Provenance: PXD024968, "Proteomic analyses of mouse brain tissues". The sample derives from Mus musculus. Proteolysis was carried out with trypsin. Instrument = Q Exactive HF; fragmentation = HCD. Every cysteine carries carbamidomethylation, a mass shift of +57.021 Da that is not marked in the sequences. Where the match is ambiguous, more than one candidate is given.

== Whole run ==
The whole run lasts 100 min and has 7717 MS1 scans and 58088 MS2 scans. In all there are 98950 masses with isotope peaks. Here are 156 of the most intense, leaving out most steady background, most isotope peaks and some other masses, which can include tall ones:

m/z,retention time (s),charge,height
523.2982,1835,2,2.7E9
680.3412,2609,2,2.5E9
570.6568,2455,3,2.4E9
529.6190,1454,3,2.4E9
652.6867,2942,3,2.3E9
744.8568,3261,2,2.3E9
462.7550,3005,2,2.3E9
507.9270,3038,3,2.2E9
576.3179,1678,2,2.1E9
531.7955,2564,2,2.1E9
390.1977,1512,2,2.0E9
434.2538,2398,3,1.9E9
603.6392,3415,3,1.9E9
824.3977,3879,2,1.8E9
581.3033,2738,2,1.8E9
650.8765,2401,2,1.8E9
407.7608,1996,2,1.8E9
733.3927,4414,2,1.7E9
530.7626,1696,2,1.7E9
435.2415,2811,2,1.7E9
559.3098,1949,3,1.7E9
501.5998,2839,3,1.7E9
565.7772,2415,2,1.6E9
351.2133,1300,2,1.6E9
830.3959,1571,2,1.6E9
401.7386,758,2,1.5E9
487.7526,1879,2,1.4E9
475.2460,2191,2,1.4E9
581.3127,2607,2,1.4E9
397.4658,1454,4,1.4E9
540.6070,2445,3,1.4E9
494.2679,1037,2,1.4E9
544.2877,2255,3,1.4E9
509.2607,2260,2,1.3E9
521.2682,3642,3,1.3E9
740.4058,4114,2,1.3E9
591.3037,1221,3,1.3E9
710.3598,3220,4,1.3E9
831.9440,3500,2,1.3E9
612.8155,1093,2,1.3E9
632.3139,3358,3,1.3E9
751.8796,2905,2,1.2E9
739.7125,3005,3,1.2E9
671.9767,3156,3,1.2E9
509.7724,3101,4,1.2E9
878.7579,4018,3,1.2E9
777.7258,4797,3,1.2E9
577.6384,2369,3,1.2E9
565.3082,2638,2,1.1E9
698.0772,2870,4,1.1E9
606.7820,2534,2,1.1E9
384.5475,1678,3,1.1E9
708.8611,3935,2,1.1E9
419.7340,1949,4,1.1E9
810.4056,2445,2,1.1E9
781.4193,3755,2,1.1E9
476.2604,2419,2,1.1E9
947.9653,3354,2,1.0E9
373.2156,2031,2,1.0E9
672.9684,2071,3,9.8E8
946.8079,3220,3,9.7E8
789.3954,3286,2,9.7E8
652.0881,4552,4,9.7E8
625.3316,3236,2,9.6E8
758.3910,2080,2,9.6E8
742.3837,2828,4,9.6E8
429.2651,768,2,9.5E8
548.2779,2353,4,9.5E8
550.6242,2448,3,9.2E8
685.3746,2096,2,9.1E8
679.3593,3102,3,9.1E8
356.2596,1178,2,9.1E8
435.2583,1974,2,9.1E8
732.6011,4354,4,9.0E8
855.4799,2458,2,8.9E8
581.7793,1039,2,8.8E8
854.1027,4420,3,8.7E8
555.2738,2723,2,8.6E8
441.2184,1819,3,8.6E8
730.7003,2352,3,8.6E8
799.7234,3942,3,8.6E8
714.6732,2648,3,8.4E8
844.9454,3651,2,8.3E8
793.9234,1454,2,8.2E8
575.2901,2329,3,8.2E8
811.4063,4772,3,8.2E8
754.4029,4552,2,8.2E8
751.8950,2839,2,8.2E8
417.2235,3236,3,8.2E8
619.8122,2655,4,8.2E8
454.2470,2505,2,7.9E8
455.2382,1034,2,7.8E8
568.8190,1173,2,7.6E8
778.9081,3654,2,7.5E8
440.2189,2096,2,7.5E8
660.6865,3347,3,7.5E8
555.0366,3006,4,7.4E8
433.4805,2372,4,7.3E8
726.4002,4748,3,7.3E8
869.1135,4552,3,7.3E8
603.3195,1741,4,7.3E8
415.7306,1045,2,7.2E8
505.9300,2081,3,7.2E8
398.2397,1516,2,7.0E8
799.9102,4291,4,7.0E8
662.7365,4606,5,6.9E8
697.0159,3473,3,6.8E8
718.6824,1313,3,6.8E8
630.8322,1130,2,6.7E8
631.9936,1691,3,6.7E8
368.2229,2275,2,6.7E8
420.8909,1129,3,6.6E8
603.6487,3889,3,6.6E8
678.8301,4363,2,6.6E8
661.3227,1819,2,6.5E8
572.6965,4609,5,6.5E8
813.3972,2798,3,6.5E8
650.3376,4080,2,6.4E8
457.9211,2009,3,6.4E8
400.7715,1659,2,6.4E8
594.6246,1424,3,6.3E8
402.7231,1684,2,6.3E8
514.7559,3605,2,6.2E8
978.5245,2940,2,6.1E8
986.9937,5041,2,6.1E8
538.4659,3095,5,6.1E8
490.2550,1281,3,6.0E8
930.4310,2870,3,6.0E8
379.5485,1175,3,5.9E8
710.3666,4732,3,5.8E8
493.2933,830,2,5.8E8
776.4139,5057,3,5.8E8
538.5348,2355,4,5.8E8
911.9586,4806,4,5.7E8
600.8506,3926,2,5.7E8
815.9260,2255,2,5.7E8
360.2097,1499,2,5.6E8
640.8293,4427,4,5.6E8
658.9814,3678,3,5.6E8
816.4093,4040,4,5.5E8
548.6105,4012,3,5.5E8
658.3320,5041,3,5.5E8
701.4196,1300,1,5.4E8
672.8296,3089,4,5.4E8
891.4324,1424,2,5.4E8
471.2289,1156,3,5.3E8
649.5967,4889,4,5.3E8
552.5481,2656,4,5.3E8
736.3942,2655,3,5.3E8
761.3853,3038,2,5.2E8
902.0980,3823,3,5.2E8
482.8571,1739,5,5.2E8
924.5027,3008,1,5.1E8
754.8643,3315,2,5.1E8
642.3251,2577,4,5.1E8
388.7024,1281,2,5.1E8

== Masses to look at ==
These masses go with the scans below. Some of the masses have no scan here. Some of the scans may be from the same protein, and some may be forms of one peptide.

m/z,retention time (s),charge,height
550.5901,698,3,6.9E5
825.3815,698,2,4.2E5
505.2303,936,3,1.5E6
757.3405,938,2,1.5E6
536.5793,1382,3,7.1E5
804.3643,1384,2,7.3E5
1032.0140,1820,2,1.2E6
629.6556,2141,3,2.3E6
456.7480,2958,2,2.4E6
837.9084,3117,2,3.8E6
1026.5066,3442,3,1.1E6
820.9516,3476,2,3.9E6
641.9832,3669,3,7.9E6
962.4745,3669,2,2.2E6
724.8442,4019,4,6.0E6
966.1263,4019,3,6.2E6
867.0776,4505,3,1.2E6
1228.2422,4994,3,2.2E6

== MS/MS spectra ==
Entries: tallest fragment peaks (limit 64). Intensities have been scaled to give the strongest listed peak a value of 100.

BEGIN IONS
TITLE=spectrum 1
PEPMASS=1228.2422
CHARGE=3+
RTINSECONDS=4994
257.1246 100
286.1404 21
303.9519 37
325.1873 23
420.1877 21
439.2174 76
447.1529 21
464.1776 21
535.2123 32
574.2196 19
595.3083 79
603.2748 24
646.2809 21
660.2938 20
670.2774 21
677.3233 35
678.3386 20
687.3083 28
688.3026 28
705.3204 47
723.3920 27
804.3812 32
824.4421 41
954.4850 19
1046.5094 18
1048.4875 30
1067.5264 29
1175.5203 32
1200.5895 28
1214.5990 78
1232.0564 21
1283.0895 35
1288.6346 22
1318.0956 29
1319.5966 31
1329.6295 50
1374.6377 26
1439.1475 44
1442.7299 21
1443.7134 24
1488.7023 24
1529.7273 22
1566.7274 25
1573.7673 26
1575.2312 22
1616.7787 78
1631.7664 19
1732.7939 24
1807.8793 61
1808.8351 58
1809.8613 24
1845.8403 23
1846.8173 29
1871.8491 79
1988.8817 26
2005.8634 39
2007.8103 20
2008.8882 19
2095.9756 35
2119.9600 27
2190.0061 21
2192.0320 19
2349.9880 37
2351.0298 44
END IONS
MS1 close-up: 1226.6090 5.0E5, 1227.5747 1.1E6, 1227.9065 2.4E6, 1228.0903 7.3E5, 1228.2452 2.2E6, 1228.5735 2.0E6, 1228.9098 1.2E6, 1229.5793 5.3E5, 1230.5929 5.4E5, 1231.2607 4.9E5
Assigned peaks: none made
ID: no confident match
Several fragments fit a peptide of similar m/z: AGQYDGLVELATICALCNDSSLDFNETKGVYEK, 3+, precursor 1227.57. Ions: b3 (257.1246), b4 (420.1877), y3 (439.2174), b5 (535.2123), y5 (595.3083), b7 (705.3204), b10 (1046.5094), y10 (1214.5990), y11 (1329.6295), y14 (1616.7787), y16 (1845.8403), y19 (2190.0061)

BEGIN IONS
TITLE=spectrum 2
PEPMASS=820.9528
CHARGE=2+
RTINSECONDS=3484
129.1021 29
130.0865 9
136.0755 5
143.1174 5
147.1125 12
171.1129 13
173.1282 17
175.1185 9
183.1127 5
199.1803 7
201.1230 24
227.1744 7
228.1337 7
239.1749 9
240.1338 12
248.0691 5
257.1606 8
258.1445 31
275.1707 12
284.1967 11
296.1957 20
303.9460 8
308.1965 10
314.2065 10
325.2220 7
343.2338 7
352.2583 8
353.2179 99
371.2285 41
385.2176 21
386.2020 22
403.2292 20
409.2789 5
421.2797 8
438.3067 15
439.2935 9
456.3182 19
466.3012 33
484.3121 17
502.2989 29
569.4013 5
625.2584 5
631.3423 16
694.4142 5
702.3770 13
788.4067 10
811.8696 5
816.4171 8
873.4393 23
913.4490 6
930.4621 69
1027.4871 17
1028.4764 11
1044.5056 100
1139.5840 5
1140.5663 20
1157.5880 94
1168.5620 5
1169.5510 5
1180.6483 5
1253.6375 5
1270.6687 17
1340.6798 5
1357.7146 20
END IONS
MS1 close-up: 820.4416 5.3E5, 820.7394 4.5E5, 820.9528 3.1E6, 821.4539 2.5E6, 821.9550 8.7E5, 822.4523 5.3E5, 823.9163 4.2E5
Assigned peaks: y10 (1044.5056), b4-H2O (353.2179), y11 (1157.5880), y9 (930.4621), b4 (371.2285), b5-H2O (466.3012), y2-NH3 (258.1445), y4 (502.2989), y1-H2O (129.1021), int(IS) (201.1230), y8 (873.4393), y3-NH3 (386.2020), y3-H2O (385.2176), int(ISI-H2O) (296.1957), y3 (403.2292), y11-NH3 (1140.5663), y13 (1357.7146), a5 (456.3182), y10-NH3 (1027.4871), int(IS-CO) (173.1282), b5 (484.3121), y12 (1270.6687), y5 (631.3423), y6 (702.3770), b2 (171.1129), y1 (147.1125), y2 (275.1707), b3 (284.1967), int(ISI) (314.2065), y1-NH3 (130.0865), y2-H2O (257.1606), y7 (816.4171), a4 (343.2338), int(IL-CO) (199.1803), int(IL) (227.1744), int(LN) (228.1337), int(IS-H2O) (183.1127), y13-NH3 (1340.6798), a2 (143.1174), b7-NH3 (694.4142), y12-NH3 (1253.6375)
ID: LGISILNGGNAEVQQK
Probability correct: 0.99

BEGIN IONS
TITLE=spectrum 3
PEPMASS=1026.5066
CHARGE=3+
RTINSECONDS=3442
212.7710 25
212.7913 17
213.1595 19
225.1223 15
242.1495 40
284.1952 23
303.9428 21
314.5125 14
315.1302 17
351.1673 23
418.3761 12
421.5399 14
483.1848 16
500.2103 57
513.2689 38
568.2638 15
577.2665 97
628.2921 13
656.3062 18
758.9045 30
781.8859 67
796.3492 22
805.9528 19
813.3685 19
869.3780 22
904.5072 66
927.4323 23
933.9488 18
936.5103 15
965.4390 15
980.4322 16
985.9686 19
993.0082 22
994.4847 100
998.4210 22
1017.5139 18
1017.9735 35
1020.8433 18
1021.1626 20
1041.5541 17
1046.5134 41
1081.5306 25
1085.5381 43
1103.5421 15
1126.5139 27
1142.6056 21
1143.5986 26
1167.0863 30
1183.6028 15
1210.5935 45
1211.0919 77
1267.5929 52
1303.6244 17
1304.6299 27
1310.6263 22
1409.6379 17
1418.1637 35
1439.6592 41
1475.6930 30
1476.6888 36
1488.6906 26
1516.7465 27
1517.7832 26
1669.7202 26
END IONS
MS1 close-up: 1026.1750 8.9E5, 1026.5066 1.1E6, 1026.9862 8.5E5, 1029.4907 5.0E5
Assigned peaks: y20++ iso1 (1211.0919), y7 (904.5072), y20++ (1210.5935), y18++ (1085.5381), b2 (242.1495), b17++ (1017.9735), y19++ (1167.0863), b19-NH3++ (1126.5139), y9 (1142.6056), b5 (656.3062), y8 (1041.5541), y21++ (1303.6244), b2-NH3 (225.1223)
ID: IQNNWSYGENIDEELKTHPMLRPYK at M+2
Probability correct: 0.80

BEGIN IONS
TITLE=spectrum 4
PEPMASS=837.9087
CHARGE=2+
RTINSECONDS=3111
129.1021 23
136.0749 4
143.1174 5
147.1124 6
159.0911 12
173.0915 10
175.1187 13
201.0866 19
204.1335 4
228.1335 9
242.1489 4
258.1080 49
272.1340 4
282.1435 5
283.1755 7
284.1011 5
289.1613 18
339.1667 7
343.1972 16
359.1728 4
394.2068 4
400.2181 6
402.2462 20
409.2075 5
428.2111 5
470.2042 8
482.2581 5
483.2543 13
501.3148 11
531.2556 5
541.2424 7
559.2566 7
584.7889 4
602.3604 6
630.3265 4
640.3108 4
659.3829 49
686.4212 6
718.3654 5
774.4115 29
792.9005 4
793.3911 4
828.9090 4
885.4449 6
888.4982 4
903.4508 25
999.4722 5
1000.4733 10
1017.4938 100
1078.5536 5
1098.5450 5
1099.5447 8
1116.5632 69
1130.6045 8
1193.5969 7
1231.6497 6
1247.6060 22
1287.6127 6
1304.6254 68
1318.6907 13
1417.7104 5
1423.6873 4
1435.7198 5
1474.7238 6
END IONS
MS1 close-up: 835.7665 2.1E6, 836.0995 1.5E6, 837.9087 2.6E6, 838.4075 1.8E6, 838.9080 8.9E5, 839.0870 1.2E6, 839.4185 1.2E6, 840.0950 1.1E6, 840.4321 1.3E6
Assigned peaks: y9 (1017.4938), y10 (1116.5632), y12 (1304.6254), y6 (659.3829), b3 (258.1080), y7 (774.4115), y8 (903.4508), y11 (1247.6060), y3 (402.2462), b2 (201.0866), y2 (289.1613), y1 (175.1187), y4 (501.3148), a2 (173.0915), y9-NH3 (1000.4733), int(IN) (228.1335), y10-NH3 (1099.5447), b6 (559.2566), b6-H2O (541.2424), a5 (400.2181), y14 (1474.7238), y8-H2O (885.4449), y5 (602.3604), y13 (1417.7104), b5 (428.2111), a6 (531.2556), y10-H2O (1098.5450), y15-H2O++ (793.3911), int(GLGM) (359.1728), y2-NH3 (272.1340), b7-H2O (640.3108), precursor-H2O++ (828.9090)
ID: AEGLGMVNEDGTVINR
Probability correct: 0.99
Apparently also in the isolation window: WNTEDKVSHVSTGGGASLELLEGK, 3+, precursor 838.75. Ions: y1 (147.1124), y2 (204.1335), y8 (888.4982), y12 (1130.6045), y13 (1231.6497), y14 (1318.6907)

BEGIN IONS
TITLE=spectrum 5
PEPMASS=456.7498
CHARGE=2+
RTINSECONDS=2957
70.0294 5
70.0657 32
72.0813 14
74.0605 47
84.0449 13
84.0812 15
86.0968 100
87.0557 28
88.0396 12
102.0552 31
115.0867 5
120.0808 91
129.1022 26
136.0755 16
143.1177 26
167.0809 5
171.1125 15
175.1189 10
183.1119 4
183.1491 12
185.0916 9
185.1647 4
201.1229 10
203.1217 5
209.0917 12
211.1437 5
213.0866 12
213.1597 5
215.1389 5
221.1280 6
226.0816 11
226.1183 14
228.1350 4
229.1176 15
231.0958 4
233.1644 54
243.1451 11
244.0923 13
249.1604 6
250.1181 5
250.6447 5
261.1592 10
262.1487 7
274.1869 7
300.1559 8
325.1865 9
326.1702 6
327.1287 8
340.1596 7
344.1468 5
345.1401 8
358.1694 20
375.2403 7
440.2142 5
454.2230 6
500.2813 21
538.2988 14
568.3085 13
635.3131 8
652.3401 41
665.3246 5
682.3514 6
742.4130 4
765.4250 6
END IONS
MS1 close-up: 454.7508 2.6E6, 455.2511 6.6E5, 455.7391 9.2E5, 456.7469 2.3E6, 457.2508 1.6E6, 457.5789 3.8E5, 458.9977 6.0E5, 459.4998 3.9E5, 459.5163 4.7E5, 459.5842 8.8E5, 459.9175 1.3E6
Assigned peaks: immonium L/I (86.0968), immonium F (120.0808), a2 (233.1644), y5 (652.3401), immonium N (87.0557), immonium Y (136.0755), y4 (538.2988), y1 (175.1189), int(LS) (201.1229), b2 (261.1592), y5-NH3 (635.3131), y2 (262.1487), y6 (765.4250), int(LS-H2O) (183.1119), int(LN) (228.1350)
ID: FLNYLSR
Probability correct: 0.99

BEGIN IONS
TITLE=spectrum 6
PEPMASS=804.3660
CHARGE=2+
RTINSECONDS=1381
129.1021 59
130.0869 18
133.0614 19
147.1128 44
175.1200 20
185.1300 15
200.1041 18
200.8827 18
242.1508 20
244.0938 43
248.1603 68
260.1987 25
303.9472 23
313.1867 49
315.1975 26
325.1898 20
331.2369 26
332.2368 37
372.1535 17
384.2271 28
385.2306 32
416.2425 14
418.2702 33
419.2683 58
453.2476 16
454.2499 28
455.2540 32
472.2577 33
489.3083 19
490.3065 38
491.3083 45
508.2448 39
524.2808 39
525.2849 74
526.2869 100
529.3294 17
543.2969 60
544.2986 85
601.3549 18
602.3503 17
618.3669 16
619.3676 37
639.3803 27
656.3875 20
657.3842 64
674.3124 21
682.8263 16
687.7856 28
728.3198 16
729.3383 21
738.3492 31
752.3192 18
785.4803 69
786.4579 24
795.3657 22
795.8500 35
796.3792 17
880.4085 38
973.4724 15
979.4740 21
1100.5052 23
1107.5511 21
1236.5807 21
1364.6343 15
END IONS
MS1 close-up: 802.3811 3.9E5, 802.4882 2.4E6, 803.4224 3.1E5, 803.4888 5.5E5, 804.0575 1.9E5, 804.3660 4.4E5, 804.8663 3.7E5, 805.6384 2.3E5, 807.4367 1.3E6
Assigned peaks: y2 (248.1603), y1-H2O (129.1021), y1 (147.1128), b2 (244.0938), y4 (508.2448), y7 (880.4085), precursor-NH3++ (795.8500), y12-NH3++ (738.3492), b9 (1100.5052), precursor-H2O++ (795.3657), y10 (1236.5807), y11-NH3++ (674.3124), y8 (979.4740), y9 (1107.5511), y6 (752.3192), y1-NH3 (130.0869), b3 (372.1535), b6 (728.3198), y11++ (682.8263), y11 (1364.6343)
ID: DQQEQVKEDMETK
Probability correct: 0.99

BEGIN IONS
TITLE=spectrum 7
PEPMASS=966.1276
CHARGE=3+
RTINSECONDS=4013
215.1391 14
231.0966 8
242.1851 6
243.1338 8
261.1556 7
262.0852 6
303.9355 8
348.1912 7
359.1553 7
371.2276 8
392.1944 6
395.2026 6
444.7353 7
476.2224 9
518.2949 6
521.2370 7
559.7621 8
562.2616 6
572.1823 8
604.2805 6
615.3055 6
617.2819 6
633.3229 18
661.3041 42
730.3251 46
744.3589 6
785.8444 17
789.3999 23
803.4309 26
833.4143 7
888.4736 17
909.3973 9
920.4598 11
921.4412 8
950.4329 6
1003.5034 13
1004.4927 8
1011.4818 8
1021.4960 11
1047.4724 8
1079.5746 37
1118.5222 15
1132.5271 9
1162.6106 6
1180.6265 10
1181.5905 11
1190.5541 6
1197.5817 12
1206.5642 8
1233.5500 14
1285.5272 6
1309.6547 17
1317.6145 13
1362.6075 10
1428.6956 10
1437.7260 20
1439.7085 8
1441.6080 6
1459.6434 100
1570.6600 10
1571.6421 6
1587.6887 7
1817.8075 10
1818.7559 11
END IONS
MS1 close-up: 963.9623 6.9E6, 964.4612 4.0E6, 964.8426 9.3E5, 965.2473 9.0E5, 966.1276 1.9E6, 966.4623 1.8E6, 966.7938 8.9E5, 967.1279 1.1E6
Assigned peaks: y12 (1459.6434), y12++ (730.3251), y5 (661.3041), b9 (1079.5746), b7 (803.4309), y6 (789.3999), b12 (1437.7260), b5 (633.3229), y13-NH3++ (785.8444), y7 (888.4736), b11 (1309.6547), y9 (1118.5222), int(IT) (215.1391), y10 (1233.5500), y8 (1003.5034), y15 (1817.8075), b10 (1180.6265), y11 (1362.6075), y13-NH3 (1570.6600), y15++ (909.3973), y3 (476.2224), y19++ (1132.5271), int(PEDDD) (572.1823), y17++ (1047.4724), b3 (371.2276), int(LE) (243.1338), y9++ (559.7621), int(TE) (231.0966), int(TEQ) (359.1553), y7++ (444.7353), y13 (1587.6887), b10-H2O (1162.6106), y10++ (617.2819), y12-H2O (1441.6080), b2 (242.1851), b5-H2O (615.3055), y4 (604.2805), b4 (518.2949), y6++ (395.2026)
ID: KLEFDGLYITEQPEDDDVKGQWDR
Probability correct: 0.99

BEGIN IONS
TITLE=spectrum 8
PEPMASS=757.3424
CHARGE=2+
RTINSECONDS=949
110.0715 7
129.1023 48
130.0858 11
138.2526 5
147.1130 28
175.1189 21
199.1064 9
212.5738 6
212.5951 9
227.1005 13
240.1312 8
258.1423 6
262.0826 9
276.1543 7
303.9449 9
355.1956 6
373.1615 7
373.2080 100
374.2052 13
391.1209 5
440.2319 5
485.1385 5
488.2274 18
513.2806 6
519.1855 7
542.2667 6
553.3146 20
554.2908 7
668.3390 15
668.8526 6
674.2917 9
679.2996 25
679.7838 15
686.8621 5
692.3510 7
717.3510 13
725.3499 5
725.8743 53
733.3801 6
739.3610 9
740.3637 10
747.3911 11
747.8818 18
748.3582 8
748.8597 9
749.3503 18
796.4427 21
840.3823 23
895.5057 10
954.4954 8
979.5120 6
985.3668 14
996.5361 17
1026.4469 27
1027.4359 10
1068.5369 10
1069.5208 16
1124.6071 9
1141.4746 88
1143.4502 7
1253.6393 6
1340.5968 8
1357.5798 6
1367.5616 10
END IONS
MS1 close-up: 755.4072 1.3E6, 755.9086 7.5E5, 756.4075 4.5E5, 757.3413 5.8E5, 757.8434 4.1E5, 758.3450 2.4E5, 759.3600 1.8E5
Assigned peaks: y3 (373.2080), b11 (1141.4746), a2 (129.1023), y1 (147.1130), b10 (1026.4469), y12++ (679.2996), b8 (840.3823), y4 (488.2274), int(PE) (227.1005), y1-NH3 (130.0858), b13 (1367.5616), y6 (674.2917), int(PE-CO) (199.1064), y2 (276.1543), y12 (1357.5798), y2-H2O (258.1423), y3-H2O (355.1956), b7 (725.3499)
ID: GVPGREEDADDPEK
Probability correct: 0.99
Apparently also in the isolation window: NM[Oxidation]EQTVKDLQHR, 2+, precursor 757.88. Ions: y1 (175.1189), b2 (262.0826), y3 (440.2319), b4 (519.1855), y4 (553.3146), y6 (796.4427), y7 (895.5057), y9 (1124.6071)

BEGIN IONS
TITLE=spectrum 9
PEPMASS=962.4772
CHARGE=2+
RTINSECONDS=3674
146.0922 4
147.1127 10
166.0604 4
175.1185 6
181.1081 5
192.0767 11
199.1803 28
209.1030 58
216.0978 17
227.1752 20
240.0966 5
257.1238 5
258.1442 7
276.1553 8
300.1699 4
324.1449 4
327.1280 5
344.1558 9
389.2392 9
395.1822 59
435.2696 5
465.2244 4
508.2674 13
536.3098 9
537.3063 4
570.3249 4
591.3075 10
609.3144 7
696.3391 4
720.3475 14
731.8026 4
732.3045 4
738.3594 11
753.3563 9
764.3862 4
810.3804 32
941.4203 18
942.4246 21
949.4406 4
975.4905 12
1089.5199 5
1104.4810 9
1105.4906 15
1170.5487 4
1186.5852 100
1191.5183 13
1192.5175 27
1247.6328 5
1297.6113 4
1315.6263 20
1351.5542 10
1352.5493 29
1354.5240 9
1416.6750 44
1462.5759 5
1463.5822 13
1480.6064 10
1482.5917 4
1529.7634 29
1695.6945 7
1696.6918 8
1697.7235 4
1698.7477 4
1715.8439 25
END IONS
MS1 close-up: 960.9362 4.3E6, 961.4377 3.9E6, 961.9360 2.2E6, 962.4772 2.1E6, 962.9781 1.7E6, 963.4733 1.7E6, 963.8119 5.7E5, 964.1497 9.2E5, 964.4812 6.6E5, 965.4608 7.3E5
Assigned peaks: y10 (1186.5852), b3 (395.1822), b2 (209.1030), y12 (1416.6750), y13 (1529.7634), y14 (1715.8439), y11 (1315.6263), b6-H2O (720.3475), b4 (508.2674), y8 (975.4905), b6 (738.3594), b5-H2O (591.3075), b5 (609.3144), y1 (175.1185), y9 (1089.5199), a2 (181.1081), y3 (435.2696), int(HW) (324.1449), y11-H2O (1297.6113), y6 (764.3862), int(WL) (300.1699), b8 (949.4406)
ID: AHWLTEPNPNAEELFR
Probability correct: 0.90
Apparently also in the isolation window: LLSQQCSYMGGCFLEK, 2+, precursor 960.93. Ions: y1 (147.1127), b2 (227.1752), y2 (276.1553), y3 (389.2392), y4 (536.3098), b5 (570.3249), y5 (696.3391), y6 (753.3563), y7 (810.3804), y8 (941.4203), y9 (1104.4810), y10 (1191.5183), y11 (1351.5542)

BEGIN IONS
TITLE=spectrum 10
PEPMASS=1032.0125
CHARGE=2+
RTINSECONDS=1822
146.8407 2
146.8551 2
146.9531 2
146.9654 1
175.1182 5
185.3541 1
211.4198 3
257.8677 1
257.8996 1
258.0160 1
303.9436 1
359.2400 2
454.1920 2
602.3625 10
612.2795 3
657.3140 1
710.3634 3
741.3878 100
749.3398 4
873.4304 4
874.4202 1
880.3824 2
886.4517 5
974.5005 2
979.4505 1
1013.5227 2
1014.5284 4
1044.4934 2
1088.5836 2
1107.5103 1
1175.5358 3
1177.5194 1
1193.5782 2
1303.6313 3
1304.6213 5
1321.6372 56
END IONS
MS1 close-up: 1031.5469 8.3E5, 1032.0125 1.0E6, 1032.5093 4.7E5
Assigned peaks: none made
ID: unassigned

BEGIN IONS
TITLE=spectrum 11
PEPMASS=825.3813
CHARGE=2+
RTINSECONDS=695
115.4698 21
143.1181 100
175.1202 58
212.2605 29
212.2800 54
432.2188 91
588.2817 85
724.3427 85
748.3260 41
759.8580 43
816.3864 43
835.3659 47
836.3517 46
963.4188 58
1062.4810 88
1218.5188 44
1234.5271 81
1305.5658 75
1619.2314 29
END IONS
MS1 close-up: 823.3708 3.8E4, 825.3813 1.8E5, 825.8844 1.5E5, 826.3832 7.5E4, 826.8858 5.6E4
Assigned peaks: y3 (432.2188), y10 (1062.4810), b6 (588.2817), y14++ (724.3427), y12 (1234.5271), y13 (1305.5658), y9 (963.4188), y1 (175.1202), y8 (835.3659), b13 (1218.5188), y15++ (759.8580), precursor-H2O++ (816.3864), y7 (748.3260)
ID: MAK[Methyl]AGDVQSGGSDQER
Probability correct: 0.90

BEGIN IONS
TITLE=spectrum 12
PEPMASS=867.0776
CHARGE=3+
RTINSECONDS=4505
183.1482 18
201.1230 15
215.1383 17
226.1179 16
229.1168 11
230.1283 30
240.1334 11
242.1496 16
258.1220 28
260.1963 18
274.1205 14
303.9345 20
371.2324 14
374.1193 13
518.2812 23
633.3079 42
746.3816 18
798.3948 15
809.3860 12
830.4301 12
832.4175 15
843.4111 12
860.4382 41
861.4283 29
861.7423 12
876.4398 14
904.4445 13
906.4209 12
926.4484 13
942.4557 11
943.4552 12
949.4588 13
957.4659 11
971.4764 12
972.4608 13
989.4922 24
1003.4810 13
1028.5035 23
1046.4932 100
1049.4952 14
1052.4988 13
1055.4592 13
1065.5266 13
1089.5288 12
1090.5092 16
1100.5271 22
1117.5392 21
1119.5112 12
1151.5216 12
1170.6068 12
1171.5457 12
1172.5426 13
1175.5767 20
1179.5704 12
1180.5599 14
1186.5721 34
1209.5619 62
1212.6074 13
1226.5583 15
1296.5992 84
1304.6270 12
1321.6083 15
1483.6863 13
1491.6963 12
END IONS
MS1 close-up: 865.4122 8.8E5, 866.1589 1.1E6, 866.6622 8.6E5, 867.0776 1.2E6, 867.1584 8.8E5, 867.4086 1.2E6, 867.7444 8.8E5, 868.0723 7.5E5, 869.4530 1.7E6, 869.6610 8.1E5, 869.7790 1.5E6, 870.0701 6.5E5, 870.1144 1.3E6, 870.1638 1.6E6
Assigned peaks: y9 (1046.4932), y11 (1296.5992), y10 (1209.5619), y5 (633.3079), y7 (860.4382), a2 (230.1283), b2 (258.1220), y8 (989.4922), y9-H2O (1028.5035), y4 (518.2812), b9-NH3 (1100.5271), b9 (1117.5392), y6 (746.3816), y2 (260.1963), int(IQ) (242.1496), int(ID-CO) (201.1230), y3-H2O (371.2324), int(WS) (274.1205), b8 (1003.4810), int(DEE) (374.1193), y8-NH3 (972.4608), y19++ (1171.5457), y8-H2O (971.4764), y7-NH3 (843.4111), int(ID) (229.1168)
ID: WAFDKIQNNWSYGENIDEELK
Probability correct: 0.99

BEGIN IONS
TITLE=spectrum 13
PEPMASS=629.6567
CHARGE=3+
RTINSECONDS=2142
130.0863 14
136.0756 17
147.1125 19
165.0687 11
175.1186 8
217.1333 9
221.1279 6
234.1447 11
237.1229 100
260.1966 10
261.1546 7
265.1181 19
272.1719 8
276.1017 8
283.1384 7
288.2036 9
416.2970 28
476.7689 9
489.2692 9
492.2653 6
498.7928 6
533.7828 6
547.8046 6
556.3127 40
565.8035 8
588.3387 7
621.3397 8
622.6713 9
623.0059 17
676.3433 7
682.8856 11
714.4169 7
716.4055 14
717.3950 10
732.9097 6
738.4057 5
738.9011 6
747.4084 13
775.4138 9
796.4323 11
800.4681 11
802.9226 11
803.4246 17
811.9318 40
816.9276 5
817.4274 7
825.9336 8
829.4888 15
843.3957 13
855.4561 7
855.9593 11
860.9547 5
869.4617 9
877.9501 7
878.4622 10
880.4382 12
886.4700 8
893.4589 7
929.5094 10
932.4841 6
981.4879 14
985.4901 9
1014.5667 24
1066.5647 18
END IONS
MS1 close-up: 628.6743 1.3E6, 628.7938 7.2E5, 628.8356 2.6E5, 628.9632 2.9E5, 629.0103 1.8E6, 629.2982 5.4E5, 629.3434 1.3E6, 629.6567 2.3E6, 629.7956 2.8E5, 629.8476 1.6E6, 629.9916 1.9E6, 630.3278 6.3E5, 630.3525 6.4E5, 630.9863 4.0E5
Assigned peaks: a2 (237.1229), y14++ (811.9318), b2 (265.1181), y1 (147.1125), y9 (1066.5647), immonium Y (136.0756), y14-H2O++ iso1 (803.4246), y1-NH3 (130.0863), y13++ (747.4084), y12++ (682.8856), y14-H2O++ (802.9226), y7 (800.4681), y2 (260.1966), y8 (929.5094), y15++ (893.4589), y9++ (533.7828), y13-H2O++ iso1 (738.9011), y13-H2O++ (738.4057)
ID: TYEEGLKHEANNLQLK
Probability correct: 0.99
Apparently also in the isolation window: FPGQLNADLRK, 2+, precursor 629.85. Ions: y3 (416.2970), y6 (716.4055), y7 (829.4888), b8 (843.3957), y9 (1014.5667)

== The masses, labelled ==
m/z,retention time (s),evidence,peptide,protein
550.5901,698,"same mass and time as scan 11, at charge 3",MAK[Methyl]AGDVQSGGSDQER,Ryr1
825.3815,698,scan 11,MAK[Methyl]AGDVQSGGSDQER,Ryr1
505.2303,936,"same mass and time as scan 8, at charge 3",GVPGREEDADDPEK,Ryr1
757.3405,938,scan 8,GVPGREEDADDPEK,Ryr1
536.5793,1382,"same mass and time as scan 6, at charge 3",DQQEQVKEDMETK,Ryr1 (or a close relative)
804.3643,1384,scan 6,DQQEQVKEDMETK,Ryr1 (or a close relative)
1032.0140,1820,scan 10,no label,-
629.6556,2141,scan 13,TYEEGLKHEANNLQLK,Stip1
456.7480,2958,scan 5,FLNYLSR,Ryr1
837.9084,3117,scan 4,AEGLGMVNEDGTVINR,Ryr1
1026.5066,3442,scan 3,IQNNWSYGENIDEELKTHPMLRPYK at M+2 (uncertain),"Ryr1, if the peptide is right"
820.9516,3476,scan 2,LGISILNGGNAEVQQK,Ryr1
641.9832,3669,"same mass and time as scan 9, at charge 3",AHWLTEPNPNAEELFR,Ryr1
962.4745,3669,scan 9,AHWLTEPNPNAEELFR,Ryr1
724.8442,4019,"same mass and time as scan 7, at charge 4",KLEFDGLYITEQPEDDDVKGQWDR,Ryr1
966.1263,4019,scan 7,KLEFDGLYITEQPEDDDVKGQWDR,Ryr1
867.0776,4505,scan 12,WAFDKIQNNWSYGENIDEELK,Ryr1
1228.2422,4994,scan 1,no label,-

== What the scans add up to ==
- Scans 2, 4, 5, 6, 7, 8, 9, 11 and 12: 9 peptides of Ryanodine receptor 1 (Ryr1, E9PZQ0). These scans cover residues 2767-2787, 3422-3437, 3479-3494, 3579-3592, 3803-3818, 3856-3871, 4549-4555, 4678-4701 and 4943-4955 of its 5035 residues. 1 of the peptides could also come from a close relative. Scan 3 may belong here too.